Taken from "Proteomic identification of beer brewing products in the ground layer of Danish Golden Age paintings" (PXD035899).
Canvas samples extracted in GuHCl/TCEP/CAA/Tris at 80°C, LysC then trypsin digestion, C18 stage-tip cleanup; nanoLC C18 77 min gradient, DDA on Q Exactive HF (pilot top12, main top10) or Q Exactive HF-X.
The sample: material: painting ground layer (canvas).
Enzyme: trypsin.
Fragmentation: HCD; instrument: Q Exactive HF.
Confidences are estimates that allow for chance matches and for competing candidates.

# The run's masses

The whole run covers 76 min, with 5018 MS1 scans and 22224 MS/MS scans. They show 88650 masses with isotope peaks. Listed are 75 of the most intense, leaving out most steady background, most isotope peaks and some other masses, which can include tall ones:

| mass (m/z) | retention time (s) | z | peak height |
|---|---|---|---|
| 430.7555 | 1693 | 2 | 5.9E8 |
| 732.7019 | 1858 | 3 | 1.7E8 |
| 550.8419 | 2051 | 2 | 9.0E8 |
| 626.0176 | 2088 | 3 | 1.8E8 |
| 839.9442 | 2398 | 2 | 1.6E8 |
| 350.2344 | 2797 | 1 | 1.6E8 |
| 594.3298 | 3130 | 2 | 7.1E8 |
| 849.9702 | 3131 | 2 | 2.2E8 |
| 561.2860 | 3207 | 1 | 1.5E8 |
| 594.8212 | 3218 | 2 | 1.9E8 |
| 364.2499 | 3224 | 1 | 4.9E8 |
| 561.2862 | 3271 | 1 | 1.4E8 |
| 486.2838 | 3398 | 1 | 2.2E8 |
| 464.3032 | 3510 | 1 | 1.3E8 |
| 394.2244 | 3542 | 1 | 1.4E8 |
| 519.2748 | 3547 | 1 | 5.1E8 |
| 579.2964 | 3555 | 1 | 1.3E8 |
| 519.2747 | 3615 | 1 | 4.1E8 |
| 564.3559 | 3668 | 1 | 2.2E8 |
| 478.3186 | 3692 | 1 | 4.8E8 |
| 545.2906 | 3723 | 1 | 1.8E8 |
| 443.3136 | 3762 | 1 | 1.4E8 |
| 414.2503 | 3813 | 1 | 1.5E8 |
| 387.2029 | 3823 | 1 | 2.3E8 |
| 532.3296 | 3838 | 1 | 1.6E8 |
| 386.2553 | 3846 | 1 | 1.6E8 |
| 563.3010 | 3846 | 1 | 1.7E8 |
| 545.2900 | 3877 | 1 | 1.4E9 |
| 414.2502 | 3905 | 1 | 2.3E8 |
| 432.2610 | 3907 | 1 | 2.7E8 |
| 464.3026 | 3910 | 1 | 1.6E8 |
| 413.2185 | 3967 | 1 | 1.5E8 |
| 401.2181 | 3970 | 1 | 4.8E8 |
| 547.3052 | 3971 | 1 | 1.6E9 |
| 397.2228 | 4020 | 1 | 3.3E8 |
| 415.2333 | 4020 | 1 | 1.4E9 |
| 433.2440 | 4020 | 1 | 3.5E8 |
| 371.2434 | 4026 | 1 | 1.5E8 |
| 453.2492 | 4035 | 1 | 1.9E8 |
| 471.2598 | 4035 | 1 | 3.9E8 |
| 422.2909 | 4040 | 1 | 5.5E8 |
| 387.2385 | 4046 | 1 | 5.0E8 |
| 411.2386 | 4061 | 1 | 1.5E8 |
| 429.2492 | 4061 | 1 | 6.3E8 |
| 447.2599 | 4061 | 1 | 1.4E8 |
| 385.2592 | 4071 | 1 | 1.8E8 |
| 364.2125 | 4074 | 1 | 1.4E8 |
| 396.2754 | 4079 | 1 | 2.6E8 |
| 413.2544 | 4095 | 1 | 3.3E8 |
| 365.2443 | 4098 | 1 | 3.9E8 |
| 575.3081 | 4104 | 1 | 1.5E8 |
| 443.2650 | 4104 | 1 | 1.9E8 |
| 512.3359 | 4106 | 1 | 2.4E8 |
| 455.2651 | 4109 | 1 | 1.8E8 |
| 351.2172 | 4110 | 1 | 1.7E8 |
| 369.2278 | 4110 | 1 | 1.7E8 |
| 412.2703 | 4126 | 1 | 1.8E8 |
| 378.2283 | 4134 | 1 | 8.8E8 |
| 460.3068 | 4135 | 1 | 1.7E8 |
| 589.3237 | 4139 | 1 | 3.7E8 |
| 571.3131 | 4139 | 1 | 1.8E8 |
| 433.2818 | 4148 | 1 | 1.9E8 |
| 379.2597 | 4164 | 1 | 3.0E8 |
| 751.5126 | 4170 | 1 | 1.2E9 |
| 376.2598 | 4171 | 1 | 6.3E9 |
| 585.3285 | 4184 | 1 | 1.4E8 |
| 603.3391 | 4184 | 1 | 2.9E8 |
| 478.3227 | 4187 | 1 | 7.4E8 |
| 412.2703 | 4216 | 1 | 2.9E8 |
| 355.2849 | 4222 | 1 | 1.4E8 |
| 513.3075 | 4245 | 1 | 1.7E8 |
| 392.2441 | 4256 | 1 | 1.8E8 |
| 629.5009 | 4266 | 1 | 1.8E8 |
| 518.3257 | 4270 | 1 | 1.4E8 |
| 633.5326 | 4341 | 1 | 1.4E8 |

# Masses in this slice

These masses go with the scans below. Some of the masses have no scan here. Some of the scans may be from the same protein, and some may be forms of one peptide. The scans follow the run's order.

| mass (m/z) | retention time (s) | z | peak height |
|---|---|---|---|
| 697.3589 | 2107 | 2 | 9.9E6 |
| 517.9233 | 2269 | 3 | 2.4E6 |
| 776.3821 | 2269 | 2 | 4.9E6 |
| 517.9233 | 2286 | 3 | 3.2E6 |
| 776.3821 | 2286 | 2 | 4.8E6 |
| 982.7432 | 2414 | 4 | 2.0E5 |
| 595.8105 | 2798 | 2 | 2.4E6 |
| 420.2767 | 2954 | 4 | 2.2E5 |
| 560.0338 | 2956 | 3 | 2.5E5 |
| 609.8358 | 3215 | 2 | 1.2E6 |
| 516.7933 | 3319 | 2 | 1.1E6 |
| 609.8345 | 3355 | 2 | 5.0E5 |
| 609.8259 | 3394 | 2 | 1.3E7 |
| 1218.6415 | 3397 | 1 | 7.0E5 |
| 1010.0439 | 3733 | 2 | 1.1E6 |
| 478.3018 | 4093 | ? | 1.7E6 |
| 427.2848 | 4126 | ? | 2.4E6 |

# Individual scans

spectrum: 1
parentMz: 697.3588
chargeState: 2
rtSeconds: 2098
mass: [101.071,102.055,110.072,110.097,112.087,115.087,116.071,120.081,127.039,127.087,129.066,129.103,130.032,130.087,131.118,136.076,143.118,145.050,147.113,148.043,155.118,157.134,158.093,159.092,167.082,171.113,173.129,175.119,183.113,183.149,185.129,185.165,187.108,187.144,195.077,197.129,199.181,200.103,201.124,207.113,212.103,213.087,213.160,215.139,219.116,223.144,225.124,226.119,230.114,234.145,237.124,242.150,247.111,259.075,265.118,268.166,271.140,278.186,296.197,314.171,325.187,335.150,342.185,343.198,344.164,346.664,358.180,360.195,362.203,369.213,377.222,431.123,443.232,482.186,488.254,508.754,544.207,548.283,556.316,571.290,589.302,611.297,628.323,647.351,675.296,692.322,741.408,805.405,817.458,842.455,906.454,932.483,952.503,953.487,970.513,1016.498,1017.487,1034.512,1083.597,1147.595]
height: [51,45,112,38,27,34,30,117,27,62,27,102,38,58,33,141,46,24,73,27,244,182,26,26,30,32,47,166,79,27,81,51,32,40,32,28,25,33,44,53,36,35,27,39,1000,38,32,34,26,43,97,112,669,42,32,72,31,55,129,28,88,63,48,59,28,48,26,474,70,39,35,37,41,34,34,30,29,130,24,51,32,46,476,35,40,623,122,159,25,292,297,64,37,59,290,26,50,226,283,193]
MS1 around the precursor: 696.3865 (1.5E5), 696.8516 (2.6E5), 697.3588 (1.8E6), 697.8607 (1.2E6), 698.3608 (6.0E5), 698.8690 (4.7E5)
Peak labels: y1+ +R 175.119 | y2+ +C(+57.02) 335.150 | y3+ +M(+15.99) 482.186 | y5+ +PL 692.322 | y5++ 346.664 | y6+ +L 805.405 | y7+ +T 906.454 | y8+ +Q 1034.512 | y9+ +L 1147.595 | b2+ +M(+15.99)V 247.111 | b3+ +L 360.195 | b4+ +Q 488.254 | b5+ +T 589.302 | y1-NH3+ 158.093 | y5-CH4SO+ 628.323 | y5-NH3+ 675.296 | y6-CH4SO+ 741.408 | y7-CH4SO+ 842.455 | y8-CH4SO+ 970.513 | y8-H2O+ 1016.498 | y8-NH3+ 1017.487 | y8-H2O++ 508.754 | y9-CH4SO+ 1083.597 | b2-CH4SO+ 183.113 | b3-CH4SO+ 296.197 | b3-H2O+ 342.185 | b5-H2O+ 571.290 | a2+ 219.116 | VL-CO internal 185.165 | TL-CO internal 187.144 | TL-H2O internal 197.129 | QT-H2O internal 212.103 | VL internal 213.160 | TL internal 215.139 | QT internal 230.114 | LQ internal 242.150 | LQT-H2O internal 325.187 | LQT internal 343.198 | PLM(+15.99) internal 358.180 | imm. Q 101.071 | imm. R-NH3 112.087
Suggested sequence: M(+15.99)VLQTLPLM(+15.99)C(+57.02)R
Probability correct: 0.99

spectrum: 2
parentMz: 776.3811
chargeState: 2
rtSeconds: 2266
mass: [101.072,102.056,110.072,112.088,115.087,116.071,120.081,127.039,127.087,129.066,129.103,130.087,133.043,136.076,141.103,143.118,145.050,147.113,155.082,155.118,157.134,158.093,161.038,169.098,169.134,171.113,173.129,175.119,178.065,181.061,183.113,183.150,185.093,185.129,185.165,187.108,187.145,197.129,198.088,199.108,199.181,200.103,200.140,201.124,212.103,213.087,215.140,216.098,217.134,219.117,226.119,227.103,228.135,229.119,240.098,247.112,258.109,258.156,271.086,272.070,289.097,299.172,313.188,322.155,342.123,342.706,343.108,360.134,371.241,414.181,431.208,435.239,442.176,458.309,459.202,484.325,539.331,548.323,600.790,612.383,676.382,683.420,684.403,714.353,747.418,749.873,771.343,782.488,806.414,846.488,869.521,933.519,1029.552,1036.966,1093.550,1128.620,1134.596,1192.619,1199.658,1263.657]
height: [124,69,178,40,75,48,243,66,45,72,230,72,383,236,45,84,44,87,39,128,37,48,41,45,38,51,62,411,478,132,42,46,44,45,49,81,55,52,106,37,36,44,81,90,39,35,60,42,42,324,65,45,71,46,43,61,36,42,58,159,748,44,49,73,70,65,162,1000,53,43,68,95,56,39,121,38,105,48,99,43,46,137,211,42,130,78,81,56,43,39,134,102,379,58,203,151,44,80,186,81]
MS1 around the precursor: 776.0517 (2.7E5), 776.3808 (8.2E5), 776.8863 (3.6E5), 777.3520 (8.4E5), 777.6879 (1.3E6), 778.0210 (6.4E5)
Peak labels: y1+ +R 175.119 | y2+ +M(+15.99) 322.155 | y3+ +I 435.239 | y4+ +I 548.323 | y5+ +Q 676.382 | y6+ +A 747.418 | y7+ +V 846.488 | y8+ +S 933.519 | y9+ +C(+57.02) 1093.550 | y10+ +V 1192.619 | y11+ +A 1263.657 | b2+ +C(+57.02)Q 289.097 | b3+ +A 360.134 | b4+ +V 459.202 | y1-NH3+ 158.093 | y2-CH4SO+ 258.156 | y3-CH4SO+ 371.241 | y4-CH4SO+ 484.325 | y5-CH4SO+ 612.383 | y6-CH4SO+ 683.420 | y7-CH4SO+ 782.488 | y8-CH4SO+ 869.521 | y9-CH4SO+ 1029.552 | y10-CH4SO+ 1128.620 | y11-CH4SO+ 1199.658 | b2-H2O+ 271.086 | b2-NH3+ 272.070 | b3-H2O+ 342.123 | b3-NH3+ 343.108 | b4-NH3+ 442.176 | a1+ 133.043 | a4+ 431.208 | QAV internal 299.172 | AQI internal 313.188 | imm. Q 101.072 | imm. R-NH3 112.088
Suggested sequence: C(+57.02)QAVC(+57.02)SVAQIIM(+15.99)R
Probability correct: 0.99

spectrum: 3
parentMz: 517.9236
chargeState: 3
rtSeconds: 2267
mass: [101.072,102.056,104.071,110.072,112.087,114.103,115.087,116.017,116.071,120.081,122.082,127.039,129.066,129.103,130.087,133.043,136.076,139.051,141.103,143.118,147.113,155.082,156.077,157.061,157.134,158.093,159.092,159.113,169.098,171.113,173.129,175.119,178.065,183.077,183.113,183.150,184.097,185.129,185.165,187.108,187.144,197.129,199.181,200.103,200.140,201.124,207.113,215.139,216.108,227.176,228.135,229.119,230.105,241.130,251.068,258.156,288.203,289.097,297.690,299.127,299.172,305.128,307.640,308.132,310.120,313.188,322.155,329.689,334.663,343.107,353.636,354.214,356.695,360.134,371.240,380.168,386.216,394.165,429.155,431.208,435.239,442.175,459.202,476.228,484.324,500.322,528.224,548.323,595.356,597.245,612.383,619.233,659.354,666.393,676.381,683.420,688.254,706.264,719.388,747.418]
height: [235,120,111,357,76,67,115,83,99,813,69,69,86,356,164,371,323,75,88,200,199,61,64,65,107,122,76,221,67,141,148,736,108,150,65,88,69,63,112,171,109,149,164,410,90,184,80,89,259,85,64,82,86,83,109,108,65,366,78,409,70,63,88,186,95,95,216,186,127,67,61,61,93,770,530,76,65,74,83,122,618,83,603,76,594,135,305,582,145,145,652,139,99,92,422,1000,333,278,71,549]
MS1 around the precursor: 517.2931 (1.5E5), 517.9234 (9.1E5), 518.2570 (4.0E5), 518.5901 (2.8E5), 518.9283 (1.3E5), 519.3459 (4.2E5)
Same neutral mass as scan 2, in a different charge state and at about the same time. Recurring here: scan 2's b3+, b4+, y1+, y2+, y3+, y4+, y5+ and y6+.
Peak labels: y1+ +R 175.119 | y2+ +M(+15.99) 322.155 | y3+ +I 435.239 | y4+ +I 548.323 | y5+ +Q 676.381 | y6+ +A 747.418 | b2+ +C(+57.02)Q 289.097 | b3+ +A 360.134 | b4+ +V 459.202 | b5+ +C(+57.02) 619.233 | b6+ +S 706.264 | y1-NH3+ 158.093 | y2-CH4SO+ 258.156 | y2-NH3+ 305.128 | y3-CH4SO+ 371.240 | y4-CH4SO+ 484.324 | y5-CH4SO+ 612.383 | y5-NH3+ 659.354 | y6-CH4SO+ 683.420 | b3-NH3+ 343.107 | b4-NH3+ 442.175 | b6-H2O+ 688.254 | a1+ 133.043 | a4+ 431.208 | QAV internal 299.172 | AQI internal 313.188 | imm. Q 101.072 | imm. R-NH3 112.087
Suggested sequence: C(+57.02)QAVC(+57.02)SVAQIIM(+15.99)R
Probability correct: 0.99

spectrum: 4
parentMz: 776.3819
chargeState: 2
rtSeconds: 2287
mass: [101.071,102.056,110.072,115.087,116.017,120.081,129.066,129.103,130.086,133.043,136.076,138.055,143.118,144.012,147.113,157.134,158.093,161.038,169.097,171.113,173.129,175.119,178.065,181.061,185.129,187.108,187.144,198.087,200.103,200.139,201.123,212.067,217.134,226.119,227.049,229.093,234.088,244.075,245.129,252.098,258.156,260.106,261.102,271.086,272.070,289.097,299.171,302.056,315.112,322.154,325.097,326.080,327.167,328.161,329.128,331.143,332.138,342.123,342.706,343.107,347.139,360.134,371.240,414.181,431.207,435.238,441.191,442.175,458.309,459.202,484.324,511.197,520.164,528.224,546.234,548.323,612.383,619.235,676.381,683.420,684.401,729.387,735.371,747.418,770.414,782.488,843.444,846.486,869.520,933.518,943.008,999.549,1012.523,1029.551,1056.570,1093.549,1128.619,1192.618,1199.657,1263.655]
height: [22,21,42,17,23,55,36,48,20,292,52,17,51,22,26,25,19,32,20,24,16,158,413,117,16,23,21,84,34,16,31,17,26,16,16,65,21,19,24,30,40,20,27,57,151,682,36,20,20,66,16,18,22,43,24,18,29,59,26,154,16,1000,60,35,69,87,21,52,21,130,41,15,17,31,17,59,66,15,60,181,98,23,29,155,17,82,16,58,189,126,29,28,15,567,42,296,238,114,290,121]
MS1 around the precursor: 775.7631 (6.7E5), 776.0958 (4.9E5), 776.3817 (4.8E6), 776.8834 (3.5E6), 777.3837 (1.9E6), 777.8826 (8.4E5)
The same neutral mass as scan 3, in a different charge state and at about the same time. The peaks in common include scan 3's b4+, b5+, y1+, y2+, y3+, y4+, y5+ and y6+.
Peak labels: y1+ +R 175.119 | y2+ +M(+15.99) 322.154 | y3+ +I 435.238 | y4+ +I 548.323 | y5+ +Q 676.381 | y6+ +A 747.418 | y7+ +V 846.486 | y8+ +S 933.518 | y9+ +C(+57.02) 1093.549 | y10+ +V 1192.618 | y11+ +A 1263.655 | b2+ +C(+57.02)Q 289.097 | b3+ +A 360.134 | b4+ +V 459.202 | b5+ +C(+57.02) 619.235 | y1-NH3+ 158.093 | y2-CH4SO+ 258.156 | y3-CH4SO+ 371.240 | y4-CH4SO+ 484.324 | y5-CH4SO+ 612.383 | y6-CH4SO+ 683.420 | y7-CH4SO+ 782.488 | y8-CH4SO+ 869.520 | y9-CH4SO+ 1029.551 | y10-CH4SO+ 1128.619 | y11-CH4SO+ 1199.657 | b2-H2O+ 271.086 | b2-NH3+ 272.070 | b3-H2O+ 342.123 | b3-NH3+ 343.107 | b4-H2O+ 441.191 | b4-NH3+ 442.175 | a1+ 133.043 | a2+ 261.102 | a3+ 332.138 | a4+ 431.207 | AV-CO internal 143.118 | SV-H2O internal 169.097 | AV internal 171.113 | SV internal 187.108 | QA internal 200.103 | VC(+57.02) internal 260.106 | QAV internal 299.171 | VC(+57.02)S-H2O internal 329.128 | AVC(+57.02) internal 331.143 | VC(+57.02)S internal 347.139 | imm. Q 101.071
Suggested sequence: C(+57.02)QAVC(+57.02)SVAQIIM(+15.99)R
Probability correct: 0.99

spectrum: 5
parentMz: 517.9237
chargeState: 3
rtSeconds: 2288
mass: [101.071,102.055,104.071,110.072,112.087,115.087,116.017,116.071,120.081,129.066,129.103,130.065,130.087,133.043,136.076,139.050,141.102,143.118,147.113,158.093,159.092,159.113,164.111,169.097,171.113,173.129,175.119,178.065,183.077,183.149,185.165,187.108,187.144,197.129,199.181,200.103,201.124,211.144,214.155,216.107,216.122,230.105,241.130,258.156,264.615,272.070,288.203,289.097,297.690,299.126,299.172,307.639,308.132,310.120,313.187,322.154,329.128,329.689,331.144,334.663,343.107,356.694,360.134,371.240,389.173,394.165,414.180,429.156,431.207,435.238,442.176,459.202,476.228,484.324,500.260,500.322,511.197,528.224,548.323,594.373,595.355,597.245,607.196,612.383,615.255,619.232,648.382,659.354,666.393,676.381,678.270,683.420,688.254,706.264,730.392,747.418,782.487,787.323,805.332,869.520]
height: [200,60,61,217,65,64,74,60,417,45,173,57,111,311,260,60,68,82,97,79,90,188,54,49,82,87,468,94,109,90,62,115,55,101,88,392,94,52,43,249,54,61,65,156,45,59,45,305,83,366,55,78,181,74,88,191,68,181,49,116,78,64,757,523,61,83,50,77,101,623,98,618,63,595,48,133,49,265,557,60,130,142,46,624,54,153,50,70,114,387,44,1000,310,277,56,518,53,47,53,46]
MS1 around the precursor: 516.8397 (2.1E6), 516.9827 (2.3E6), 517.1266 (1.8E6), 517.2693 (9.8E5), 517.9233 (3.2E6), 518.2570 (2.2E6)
The same neutral mass as scan 4, at another charge and at about the same time. Recurring here: that scan's b4+, b5+, y1+, y2+, y3+, y4+, y5+ and y6+.
Peak labels: y1+ +R 175.119 | y2+ +M(+15.99) 322.154 | y3+ +I 435.238 | y4+ +I 548.323 | y5+ +Q 676.381 | y6+ +A 747.418 | b2+ +C(+57.02)Q 289.097 | b3+ +A 360.134 | b4+ +V 459.202 | b5+ +C(+57.02) 619.232 | b6+ +S 706.264 | b7+ +V 805.332 | y1-NH3+ 158.093 | y2-CH4SO+ 258.156 | y3-CH4SO+ 371.240 | y4-CH4SO+ 484.324 | y5-CH4SO+ 612.383 | y5-NH3+ 659.354 | y6-CH4SO+ 683.420 | y6-NH3+ 730.392 | y7-CH4SO+ 782.487 | y8-CH4SO+ 869.520 | b2-NH3+ 272.070 | b3-NH3+ 343.107 | b4-NH3+ 442.176 | b6-H2O+ 688.254 | b7-H2O+ 787.323 | a1+ 133.043 | a4+ 431.207 | a6+ 678.270 | QAV internal 299.172 | AQI internal 313.187 | AVC(+57.02) internal 331.144 | imm. Q 101.071 | imm. R-NH3 112.087
Suggested sequence: C(+57.02)QAVC(+57.02)SVAQIIM(+15.99)R
Probability correct: 0.99

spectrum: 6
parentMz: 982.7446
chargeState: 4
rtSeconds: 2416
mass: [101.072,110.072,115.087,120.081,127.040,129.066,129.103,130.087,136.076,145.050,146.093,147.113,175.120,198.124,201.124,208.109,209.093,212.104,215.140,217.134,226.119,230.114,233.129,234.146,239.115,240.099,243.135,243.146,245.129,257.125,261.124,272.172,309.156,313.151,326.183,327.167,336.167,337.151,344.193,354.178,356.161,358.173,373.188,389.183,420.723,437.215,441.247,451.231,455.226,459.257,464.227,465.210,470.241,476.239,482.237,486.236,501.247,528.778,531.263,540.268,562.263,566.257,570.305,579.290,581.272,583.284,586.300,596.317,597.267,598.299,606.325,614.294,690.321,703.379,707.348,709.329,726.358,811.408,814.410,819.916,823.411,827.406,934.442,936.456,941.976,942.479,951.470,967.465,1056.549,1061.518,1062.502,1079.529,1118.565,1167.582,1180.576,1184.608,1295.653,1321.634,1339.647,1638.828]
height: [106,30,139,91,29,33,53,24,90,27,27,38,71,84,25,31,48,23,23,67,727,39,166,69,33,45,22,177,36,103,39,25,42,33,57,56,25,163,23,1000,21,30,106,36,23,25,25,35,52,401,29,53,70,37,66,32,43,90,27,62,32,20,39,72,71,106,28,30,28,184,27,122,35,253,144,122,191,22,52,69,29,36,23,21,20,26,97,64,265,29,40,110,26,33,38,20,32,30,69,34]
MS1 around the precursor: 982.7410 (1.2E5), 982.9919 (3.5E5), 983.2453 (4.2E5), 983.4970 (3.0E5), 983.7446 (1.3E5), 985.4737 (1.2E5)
Peak labels: y1+ +K 147.113 | y2+ +S 234.146 | y4+ +PQ 459.257 | y5+ +F 606.325 | y6+ +P 703.379 | y9+ +PQQ 1056.549 | y9++ 528.778 | y10+ +Q 1184.608 | y14+ 1638.828 | y14++ 819.916 | y16++ +PF 941.976 | y19++ +PQQ 1118.565 | b2+ +QP 226.119 | b3+ +F 373.188 | b4+ +P 470.241 | b5+ +Q 598.299 | b6+ +Q 726.358 | b7+ +P 823.411 | b8+ +Q 951.470 | b9+ +Q 1079.529 | b11+ +PY 1339.647 | y1-H2O+ 129.103 | y1-NH3+ 130.087 | y3-H2O+ 344.193 | y4-H2O+ 441.247 | y7-NH3+ 814.410 | y8-NH3+ 942.479 | y10-NH3+ 1167.582 | y14-NH3++ 811.408 | b2-H2O+ 208.109 | b2-NH3+ 209.093 | b3-NH3+ 356.161 | b5-NH3+ 581.272 | b6-NH3+ 709.329 | b8-NH3+ 934.442 | b9-H2O+ 1061.518 | b9-NH3+ 1062.502 | b11-H2O+ 1321.634 | a1+ 101.072 | a2+ 198.124 | a5+ 570.305 | QT-H2O internal 212.104 | PF-CO internal 217.134 | QT internal 230.114 | PY-CO internal 233.129 | PF internal 245.129 | QQ internal 257.125 | PY internal 261.124 | PQT-H2O internal 309.156 | PQS internal 313.151 | PQT internal 327.167 | PQQ internal 354.178 | QTQ internal 358.173 | QPY internal 389.183 | PQQP internal 451.231 | PQTQ internal 455.226 | QQPQ internal 482.237 | QPYP internal 486.236 | FPQQ internal 501.247 | PQQPQ internal 579.290 | PQTQQ internal 583.284 | PQQPY internal 614.294 | PQQPQQ internal 707.348 | imm. F 120.081 | imm. Y 136.076
Suggested sequence: QPFPQQPQQPYPQQPQQPFPQTQQPQQPFPQSK
Probability correct: 0.99

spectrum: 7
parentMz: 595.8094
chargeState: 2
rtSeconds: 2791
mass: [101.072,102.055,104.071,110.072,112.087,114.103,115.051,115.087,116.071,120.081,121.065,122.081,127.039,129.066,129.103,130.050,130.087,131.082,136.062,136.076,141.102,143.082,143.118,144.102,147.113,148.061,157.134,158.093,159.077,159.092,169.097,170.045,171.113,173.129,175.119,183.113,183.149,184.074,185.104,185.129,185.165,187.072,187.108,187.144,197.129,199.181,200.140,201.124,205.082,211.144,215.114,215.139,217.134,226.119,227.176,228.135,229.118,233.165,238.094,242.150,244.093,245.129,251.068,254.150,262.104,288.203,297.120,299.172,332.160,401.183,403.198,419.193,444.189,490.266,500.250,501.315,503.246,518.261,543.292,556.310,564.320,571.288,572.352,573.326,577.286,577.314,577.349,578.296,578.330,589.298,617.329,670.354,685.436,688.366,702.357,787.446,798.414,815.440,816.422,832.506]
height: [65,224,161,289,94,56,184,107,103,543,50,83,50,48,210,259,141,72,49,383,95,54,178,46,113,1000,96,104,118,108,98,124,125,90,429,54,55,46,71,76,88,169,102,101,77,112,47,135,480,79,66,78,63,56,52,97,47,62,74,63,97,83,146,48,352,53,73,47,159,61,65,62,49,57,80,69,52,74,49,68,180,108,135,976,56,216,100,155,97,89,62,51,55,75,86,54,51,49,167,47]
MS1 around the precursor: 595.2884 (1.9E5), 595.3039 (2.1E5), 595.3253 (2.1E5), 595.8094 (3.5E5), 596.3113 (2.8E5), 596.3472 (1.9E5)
Peak labels: y1+ +Q(+0.98) 148.061 | y2+ +G 205.082 | y3+ +G 262.104 | y6+ +AGI 503.246 | b2+ +AP 169.097 | b4+ +FS 403.198 | b6+ +SV 589.298 | b7+ +V 688.366 | b9+ +AG 816.422 | y1-H2O+ 130.050 | y2-H2O+ 187.072 | y3-H2O+ 244.093 | b6-H2O+ 571.288 | b7-H2O+ 670.354 | b9-H2O+ 798.414 | a2+ 141.102 | VAG internal 228.135 | AGI internal 242.150 | AGIG internal 299.172 | PFS internal 332.160 | PFSS internal 419.193 | PFSSV internal 518.261 | PFSSVV internal 617.329 | imm. F 120.081
Suggested sequence: APFSSVVAGIGGQ(+0.98)
Probability correct: 0.99

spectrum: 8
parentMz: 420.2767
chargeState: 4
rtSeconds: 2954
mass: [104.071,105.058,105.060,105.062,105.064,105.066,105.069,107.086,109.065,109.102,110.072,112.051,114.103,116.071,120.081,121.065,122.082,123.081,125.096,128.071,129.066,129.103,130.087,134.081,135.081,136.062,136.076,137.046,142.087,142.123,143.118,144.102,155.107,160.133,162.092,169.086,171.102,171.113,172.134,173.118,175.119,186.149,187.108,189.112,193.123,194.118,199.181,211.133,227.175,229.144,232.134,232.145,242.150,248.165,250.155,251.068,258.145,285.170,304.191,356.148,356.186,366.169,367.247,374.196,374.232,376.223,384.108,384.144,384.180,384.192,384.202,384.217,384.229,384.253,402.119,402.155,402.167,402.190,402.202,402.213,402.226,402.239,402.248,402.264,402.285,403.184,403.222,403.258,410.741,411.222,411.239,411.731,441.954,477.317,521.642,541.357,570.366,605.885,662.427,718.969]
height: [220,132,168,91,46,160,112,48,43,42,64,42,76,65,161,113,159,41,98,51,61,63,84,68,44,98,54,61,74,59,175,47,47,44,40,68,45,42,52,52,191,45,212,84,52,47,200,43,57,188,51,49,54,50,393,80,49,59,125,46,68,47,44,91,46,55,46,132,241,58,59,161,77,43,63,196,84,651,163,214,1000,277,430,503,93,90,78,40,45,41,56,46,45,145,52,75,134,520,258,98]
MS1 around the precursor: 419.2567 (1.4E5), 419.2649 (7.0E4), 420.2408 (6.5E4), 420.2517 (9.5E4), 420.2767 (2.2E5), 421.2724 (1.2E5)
Peak labels: y1+ +R 175.119 | y4+ +PIR 541.357 | y8++ 477.317 | y9++ +K(+58.01) 570.366 | y10++ +A 605.885 | y11++ +I 662.427 | y11+++ 441.954 | y12++ +I 718.969 | b2+ +AG 129.066 | b3+ +I 242.150
Suggested sequence: AGIIIAK(+58.01)LSVIPIRR
Probability correct: 0.40
Other contenders: something else, probability 0.60

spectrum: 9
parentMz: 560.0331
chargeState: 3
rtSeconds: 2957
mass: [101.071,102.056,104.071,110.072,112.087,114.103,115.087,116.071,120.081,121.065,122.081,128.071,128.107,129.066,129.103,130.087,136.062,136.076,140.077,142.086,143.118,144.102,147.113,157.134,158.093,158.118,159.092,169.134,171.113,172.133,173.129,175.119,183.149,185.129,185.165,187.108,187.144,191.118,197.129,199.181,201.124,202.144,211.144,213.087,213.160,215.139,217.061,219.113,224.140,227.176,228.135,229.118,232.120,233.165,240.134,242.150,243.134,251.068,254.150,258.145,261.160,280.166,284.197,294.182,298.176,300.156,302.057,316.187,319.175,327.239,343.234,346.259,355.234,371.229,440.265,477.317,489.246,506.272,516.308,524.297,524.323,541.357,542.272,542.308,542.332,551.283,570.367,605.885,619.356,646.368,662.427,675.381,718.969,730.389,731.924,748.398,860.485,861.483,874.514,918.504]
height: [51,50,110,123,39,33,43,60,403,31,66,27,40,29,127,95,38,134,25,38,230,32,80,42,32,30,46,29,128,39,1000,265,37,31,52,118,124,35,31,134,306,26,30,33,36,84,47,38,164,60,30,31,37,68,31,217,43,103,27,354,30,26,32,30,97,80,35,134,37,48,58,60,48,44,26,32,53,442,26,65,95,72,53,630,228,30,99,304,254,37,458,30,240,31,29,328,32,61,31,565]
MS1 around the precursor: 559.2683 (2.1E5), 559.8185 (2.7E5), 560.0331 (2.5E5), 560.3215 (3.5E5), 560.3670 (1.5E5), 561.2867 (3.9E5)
Peak labels: y1+ +R 175.119 | y4+ +PIR 541.357 | y8++ 477.317 | y9++ +K(+58.01) 570.367 | y10++ +A 605.885 | y11++ +I 662.427 | y12++ +I 718.969 | b2+ +AG 129.066 | b3+ +I 242.150 | b4+ +I 355.234 | y1-NH3+ 158.093 | b3-H2O+ 224.140 | a2+ 101.071 | a4+ 327.239 | imm. R-NH3 112.087
Suggested sequence: AGIIIAK(+58.01)LSVIPIRR
Probability correct: 0.75
Other contenders: something else, probability 0.25

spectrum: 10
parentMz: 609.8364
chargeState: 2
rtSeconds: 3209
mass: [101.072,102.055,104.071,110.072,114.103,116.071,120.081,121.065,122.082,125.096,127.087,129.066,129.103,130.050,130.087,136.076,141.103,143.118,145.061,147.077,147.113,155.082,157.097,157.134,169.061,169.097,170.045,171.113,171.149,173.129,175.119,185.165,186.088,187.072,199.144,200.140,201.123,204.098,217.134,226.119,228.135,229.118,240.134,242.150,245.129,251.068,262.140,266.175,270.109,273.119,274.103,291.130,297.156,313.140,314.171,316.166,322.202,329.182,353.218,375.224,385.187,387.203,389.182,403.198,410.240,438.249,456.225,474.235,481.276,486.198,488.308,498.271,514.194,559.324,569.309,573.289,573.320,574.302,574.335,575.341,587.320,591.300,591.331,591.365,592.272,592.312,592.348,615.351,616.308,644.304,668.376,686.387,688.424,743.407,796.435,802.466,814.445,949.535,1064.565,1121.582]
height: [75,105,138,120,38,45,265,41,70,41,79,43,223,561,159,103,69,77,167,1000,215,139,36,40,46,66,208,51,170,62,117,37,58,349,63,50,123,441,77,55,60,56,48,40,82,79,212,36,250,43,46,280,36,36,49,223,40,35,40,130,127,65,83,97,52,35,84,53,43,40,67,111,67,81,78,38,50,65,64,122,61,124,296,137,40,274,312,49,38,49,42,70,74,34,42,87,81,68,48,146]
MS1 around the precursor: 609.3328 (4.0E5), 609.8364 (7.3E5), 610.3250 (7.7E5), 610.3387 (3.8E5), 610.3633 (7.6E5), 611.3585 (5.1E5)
Peak labels: y1+ +Q 147.077 | y2+ +G 204.098 | y3+ +S 291.130 | b2+ +AP 169.097 | b3+ +F 316.166 | b4+ +A 387.203 | b5+ +S 474.235 | b6+ +I 587.320 | b7+ +V 686.387 | b9+ +AG 814.445 | y1-H2O+ 129.066 | y1-NH3+ 130.050 | y2-H2O+ 186.088 | y2-NH3+ 187.072 | y3-H2O+ 273.119 | y3-NH3+ 274.103 | b5-H2O+ 456.225 | b6-H2O+ 569.309 | b7-H2O+ 668.376 | b9-H2O+ 796.435 | a2+ 141.103 | a6+ 559.324 | VAG internal 228.135 | AGI internal 242.150 | AGIS internal 329.182 | PFAS internal 403.198 | PFASIV internal 615.351 | imm. Q 101.072 | imm. F 120.081
Suggested sequence: APFASIVAGISGQ with an M+1 precursor
Probability correct: 0.90

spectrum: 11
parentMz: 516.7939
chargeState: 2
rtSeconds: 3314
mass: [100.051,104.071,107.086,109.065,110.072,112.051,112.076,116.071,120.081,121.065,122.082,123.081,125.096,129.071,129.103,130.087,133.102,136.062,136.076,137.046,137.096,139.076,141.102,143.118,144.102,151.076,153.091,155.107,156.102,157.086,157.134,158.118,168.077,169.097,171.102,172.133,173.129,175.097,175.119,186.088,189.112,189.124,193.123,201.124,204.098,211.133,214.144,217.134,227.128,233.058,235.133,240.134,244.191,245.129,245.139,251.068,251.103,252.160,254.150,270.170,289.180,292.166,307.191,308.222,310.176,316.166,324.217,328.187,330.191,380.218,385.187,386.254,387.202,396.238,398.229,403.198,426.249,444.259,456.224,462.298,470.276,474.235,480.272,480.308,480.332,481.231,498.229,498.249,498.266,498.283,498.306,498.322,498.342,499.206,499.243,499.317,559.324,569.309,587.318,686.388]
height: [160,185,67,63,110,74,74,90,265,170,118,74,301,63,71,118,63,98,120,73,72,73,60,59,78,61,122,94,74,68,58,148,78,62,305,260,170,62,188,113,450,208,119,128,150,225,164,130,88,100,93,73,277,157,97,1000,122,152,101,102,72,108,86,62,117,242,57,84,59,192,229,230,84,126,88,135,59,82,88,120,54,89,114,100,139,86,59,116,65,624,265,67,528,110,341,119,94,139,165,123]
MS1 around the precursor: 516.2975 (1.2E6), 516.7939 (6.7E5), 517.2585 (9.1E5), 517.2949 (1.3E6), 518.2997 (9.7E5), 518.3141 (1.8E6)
Peak labels: y2+ +IG 189.124 | b2+ +AP 169.097 | b3+ +F 316.166 | b4+ +A 387.202 | b5+ +S 474.235 | b6+ +I 587.318 | b7+ +V 686.388 | b5-H2O+ 456.224 | b6-H2O+ 569.309 | a2+ 141.102 | a6+ 559.324 | imm. F 120.081
Suggested sequence: APFASIVASIG
Probability correct: 0.90

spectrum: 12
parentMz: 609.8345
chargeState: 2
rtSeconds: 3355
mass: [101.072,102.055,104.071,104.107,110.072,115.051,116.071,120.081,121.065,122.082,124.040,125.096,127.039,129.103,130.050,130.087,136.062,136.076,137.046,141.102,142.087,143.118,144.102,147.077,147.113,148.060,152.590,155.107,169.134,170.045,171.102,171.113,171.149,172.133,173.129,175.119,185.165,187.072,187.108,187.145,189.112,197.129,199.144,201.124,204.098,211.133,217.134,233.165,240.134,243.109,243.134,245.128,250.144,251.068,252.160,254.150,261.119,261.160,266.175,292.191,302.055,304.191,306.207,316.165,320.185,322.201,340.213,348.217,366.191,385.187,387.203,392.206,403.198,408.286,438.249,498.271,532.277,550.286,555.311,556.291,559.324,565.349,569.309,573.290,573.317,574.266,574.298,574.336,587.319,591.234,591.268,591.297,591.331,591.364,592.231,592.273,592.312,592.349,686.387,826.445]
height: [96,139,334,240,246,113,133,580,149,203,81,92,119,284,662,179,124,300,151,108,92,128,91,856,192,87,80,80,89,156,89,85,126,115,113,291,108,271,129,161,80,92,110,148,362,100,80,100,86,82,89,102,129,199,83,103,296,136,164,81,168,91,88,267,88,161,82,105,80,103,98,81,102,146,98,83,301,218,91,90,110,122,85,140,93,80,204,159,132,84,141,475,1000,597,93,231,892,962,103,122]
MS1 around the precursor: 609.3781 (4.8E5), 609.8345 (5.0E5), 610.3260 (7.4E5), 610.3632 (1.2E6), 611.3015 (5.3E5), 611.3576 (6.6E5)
Peak labels: y1+ +Q 147.077 | y2+ +G 204.098 | y3+ +G 261.119 | y6+ +ASI 532.277 | b3+ +APF 316.165 | b4+ +A 387.203 | b6+ +SI 587.319 | b7+ +V 686.387 | y1-NH3+ 130.050 | y2-NH3+ 187.072 | y3-H2O+ 243.109 | b6-H2O+ 569.309 | b9-H2O+ 826.445 | a2+ 141.102 | a6+ 559.324 | PFAS internal 403.198 | imm. Q 101.072 | imm. F 120.081
Suggested sequence: APFASIVASIGGQ with an M+1 precursor
Probability correct: 0.99

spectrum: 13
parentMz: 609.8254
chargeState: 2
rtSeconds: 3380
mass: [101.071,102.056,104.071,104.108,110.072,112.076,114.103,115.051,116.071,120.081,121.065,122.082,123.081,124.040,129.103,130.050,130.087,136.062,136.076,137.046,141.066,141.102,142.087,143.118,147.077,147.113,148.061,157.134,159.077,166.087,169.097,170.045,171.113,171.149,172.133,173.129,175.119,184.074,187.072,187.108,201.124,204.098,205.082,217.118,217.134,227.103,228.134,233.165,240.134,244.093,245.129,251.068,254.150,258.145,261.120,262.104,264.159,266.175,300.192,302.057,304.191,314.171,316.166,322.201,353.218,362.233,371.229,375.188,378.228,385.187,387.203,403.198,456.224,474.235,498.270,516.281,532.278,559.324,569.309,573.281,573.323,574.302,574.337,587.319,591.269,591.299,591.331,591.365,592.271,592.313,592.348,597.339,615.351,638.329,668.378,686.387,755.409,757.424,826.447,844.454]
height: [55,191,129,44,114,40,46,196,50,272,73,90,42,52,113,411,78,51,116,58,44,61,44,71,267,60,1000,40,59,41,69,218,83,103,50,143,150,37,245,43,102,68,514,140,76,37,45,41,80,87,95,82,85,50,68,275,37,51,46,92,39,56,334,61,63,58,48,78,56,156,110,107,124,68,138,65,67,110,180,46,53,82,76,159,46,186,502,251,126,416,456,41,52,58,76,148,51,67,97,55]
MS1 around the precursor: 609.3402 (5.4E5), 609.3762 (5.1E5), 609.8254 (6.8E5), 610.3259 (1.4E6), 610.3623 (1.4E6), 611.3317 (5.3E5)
Against scan 11, the neutral mass is about 186.06 Da heavier. The peaks in common include that scan's b2+, b3+, b4+, b5+, b6+ and b7+. Moved by the same mass: scan 11's y2+ to 375.188 (y4+ here).
Peak labels: y1+ +Q(+0.98) 148.061 | y2+ +G 205.082 | y3+ +G 262.104 | y4+ +I 375.188 | b2+ +AP 169.097 | b3+ +F 316.166 | b4+ +A 387.203 | b5+ +S 474.235 | b6+ +I 587.319 | b7+ +V 686.387 | b8+ +A 757.424 | b9+ +S 844.454 | y1-H2O+ 130.050 | y2-H2O+ 187.072 | y3-H2O+ 244.093 | b5-H2O+ 456.224 | b6-H2O+ 569.309 | b7-H2O+ 668.378 | b9-H2O+ 826.447 | a2+ 141.102 | a6+ 559.324 | IGG internal 228.134 | VAS-H2O internal 240.134 | VAS internal 258.145 | SIV internal 300.192 | ASIV internal 371.229 | PFAS internal 403.198 | PFASI internal 516.281 | PFASIV internal 615.351 | imm. F 120.081
Suggested sequence: APFASIVASIGGQ(+0.98)
Probability correct: 0.99

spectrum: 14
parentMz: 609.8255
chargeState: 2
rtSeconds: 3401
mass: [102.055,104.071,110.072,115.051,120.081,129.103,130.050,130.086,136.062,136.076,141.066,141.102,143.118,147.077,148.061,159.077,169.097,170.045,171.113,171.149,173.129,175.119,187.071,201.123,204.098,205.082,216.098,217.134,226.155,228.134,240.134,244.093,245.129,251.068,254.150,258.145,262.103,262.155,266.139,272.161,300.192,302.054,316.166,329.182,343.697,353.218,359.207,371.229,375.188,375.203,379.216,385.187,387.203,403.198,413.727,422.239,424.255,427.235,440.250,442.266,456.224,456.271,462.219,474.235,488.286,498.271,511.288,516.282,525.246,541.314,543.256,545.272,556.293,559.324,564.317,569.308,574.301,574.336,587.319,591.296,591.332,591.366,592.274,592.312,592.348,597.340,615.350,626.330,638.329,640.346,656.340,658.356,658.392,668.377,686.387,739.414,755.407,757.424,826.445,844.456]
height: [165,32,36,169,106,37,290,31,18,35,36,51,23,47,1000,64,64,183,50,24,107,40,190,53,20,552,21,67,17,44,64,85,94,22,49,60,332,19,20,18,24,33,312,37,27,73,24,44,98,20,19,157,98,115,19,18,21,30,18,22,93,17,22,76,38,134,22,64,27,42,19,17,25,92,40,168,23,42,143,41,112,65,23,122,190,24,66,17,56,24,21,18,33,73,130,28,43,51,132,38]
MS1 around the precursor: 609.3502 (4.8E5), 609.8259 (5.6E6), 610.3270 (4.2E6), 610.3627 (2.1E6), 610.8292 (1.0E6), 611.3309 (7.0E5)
Same precursor as scan 13 and at about the same time. Shared peaks include that scan's b6+, b7+, b8+, b9+, y1+, y2+, y3+ and y4+.
Peak labels: y1+ +Q(+0.98) 148.061 | y2+ +G 205.082 | y3+ +G 262.103 | y4+ +I 375.188 | y5+ +S 462.219 | b2+ +AP 169.097 | b3+ +F 316.166 | b4+ +A 387.203 | b5+ +S 474.235 | b6+ +I 587.319 | b7+ +V 686.387 | b8+ +A 757.424 | b9+ +S 844.456 | y1-H2O+ 130.050 | y2-H2O+ 187.071 | y3-H2O+ 244.093 | b5-H2O+ 456.224 | b6-H2O+ 569.308 | b7-H2O+ 668.377 | b8-H2O+ 739.414 | b9-H2O+ 826.445 | a2+ 141.102 | a4+ 359.207 | a6+ 559.324 | a7+ 658.392 | GG internal 115.051 | AS-H2O internal 141.066 | VA-CO internal 143.118 | AS internal 159.077 | VA internal 171.113 | SI-CO internal 173.129 | SI internal 201.123 | PF-CO internal 217.134 | IGG internal 228.134 | VAS-H2O internal 240.134 | PF internal 245.129 | ASI-H2O internal 254.150 | VAS internal 258.145 | ASI internal 272.161 | SIV internal 300.192 | ASIG internal 329.182 | ASIV internal 371.229 | PFAS internal 403.198 | PFASI internal 516.282 | PFASIV internal 615.350 | imm. F 120.081
Suggested sequence: APFASIVASIGGQ(+0.98)
Probability correct: 0.98

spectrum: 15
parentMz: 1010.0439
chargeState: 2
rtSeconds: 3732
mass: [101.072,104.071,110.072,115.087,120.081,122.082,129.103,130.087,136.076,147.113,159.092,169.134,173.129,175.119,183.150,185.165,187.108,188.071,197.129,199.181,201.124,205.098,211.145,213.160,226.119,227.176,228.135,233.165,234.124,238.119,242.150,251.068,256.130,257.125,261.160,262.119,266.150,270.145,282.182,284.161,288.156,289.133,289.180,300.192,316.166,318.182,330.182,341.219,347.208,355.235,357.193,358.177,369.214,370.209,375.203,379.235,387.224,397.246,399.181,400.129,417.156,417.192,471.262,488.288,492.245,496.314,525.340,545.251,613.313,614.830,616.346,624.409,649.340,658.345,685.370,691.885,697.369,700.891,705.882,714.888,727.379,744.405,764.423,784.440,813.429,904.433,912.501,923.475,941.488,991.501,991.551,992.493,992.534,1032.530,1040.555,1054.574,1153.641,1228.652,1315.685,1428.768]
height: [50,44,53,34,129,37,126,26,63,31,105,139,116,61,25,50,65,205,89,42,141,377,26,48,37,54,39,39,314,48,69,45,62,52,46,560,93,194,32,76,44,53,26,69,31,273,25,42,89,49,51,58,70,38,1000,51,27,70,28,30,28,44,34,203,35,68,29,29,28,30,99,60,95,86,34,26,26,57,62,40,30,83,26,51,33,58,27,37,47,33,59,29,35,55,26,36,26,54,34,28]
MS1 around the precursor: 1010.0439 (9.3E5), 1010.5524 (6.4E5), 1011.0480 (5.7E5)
Peak labels: y1+ +W 205.098 | y2+ +L 318.182 | y4+ +SS 492.245 | b2+ +NF 262.119 | b3+ +L 375.203 | b4+ +L 488.288 | b5+ +Q 616.346 | b6+ +Q 744.405 | b7+ +C(+57.02) 904.433 | b8+ +K 1032.530 | b10+ +PV 1228.652 | b10++ 614.830 | b11+ +S 1315.685 | b11++ 658.345 | b12+ +L 1428.768 | b12++ 714.888 | b13++ +V 764.423 | b3-H2O+ 357.193 | b3-NH3+ 358.177 | b4-NH3+ 471.262 | b6-NH3+ 727.379 | b11-H2O++ 649.340 | b12-H2O++ 705.882 | a2+ 234.124 | a3+ 347.208 | PV-CO internal 169.134 | SL-CO internal 173.129 | LV-CO internal 185.165 | VS internal 187.108 | PV internal 197.129 | LL-CO internal 199.181 | SL internal 201.124 | LV internal 213.160 | LL internal 227.176 | FL-CO internal 233.165 | LQ internal 242.150 | QQ internal 257.125 | FL internal 261.160 | PVS-H2O internal 266.150 | SSL-H2O internal 270.145 | VSL-H2O internal 282.182 | PVS internal 284.161 | SSL internal 288.156 | C(+57.02)K internal 289.133 | VSL internal 300.192 | LLQ internal 355.235 | LQQ internal 370.209 | SLVS internal 387.224 | PVSL internal 397.246 | QQC(+57.02) internal 417.156 | QC(+57.02)K internal 417.192 | PVSLV internal 496.314 | QQC(+57.02)K internal 545.251 | imm. Q 101.072 | imm. F 120.081 | imm. W 159.092
Suggested sequence: NFLLQQC(+57.02)KPVSLVSSLW
Probability correct: 0.99

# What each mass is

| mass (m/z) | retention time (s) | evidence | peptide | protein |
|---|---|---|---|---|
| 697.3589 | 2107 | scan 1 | M(+15.99)VLQTLPLM(+15.99)C(+57.02)R | AVNLA |
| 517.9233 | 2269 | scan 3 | C(+57.02)QAVC(+57.02)SVAQIIM(+15.99)R | AVNLA (or a close relative) |
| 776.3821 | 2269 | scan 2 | C(+57.02)QAVC(+57.02)SVAQIIM(+15.99)R | AVNLA (or a close relative) |
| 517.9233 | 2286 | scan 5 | C(+57.02)QAVC(+57.02)SVAQIIM(+15.99)R | AVNLA (or a close relative) |
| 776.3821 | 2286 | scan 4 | C(+57.02)QAVC(+57.02)SVAQIIM(+15.99)R | AVNLA (or a close relative) |
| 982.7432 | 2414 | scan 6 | QPFPQQPQQPYPQQPQQPFPQTQQPQQPFPQSK | Gamma-gliadin B (P06659) |
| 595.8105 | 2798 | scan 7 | APFSSVVAGIGGQ(+0.98) | a variant or close relative of Gamma-gliadin B (P06659) |
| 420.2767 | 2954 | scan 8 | AGIIIAK(+58.01)LSVIPIRR (only a guess) | RPS2, if the peptide is right |
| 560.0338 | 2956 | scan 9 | AGIIIAK(+58.01)LSVIPIRR (uncertain) | RPS2, if the peptide is right |
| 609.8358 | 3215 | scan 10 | APFASIVAGISGQ with an M+1 precursor | - |
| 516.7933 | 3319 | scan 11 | APFASIVASIG | Gamma-gliadin B (P06659) |
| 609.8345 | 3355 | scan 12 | APFASIVASIGGQ with an M+1 precursor | Gamma-gliadin B (P06659) |
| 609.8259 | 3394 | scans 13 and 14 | APFASIVASIGGQ(+0.98) | Gamma-gliadin B (P06659) |
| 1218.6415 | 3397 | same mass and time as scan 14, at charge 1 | APFASIVASIGGQ(+0.98) | Gamma-gliadin B (P06659) |
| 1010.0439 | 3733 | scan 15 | NFLLQQC(+57.02)KPVSLVSSLW | Gamma-gliadin B (P06659) |
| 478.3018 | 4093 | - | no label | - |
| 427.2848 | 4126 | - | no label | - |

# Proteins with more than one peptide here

- Scans 1, 2, 3, 4 and 5: 2 peptides of Avenin-like a1 (AVNLA, Q2A784, Triticum aestivum). These scans cover residues 92-104 and 125-135 of its 168 residues. 1 of the peptides could also come from a close relative.
- Scans 6, 7, 11, 12, 13, 14 and 15: 5 peptides of Gamma-gliadin B (P06659, Triticum aestivum) or of its close relatives.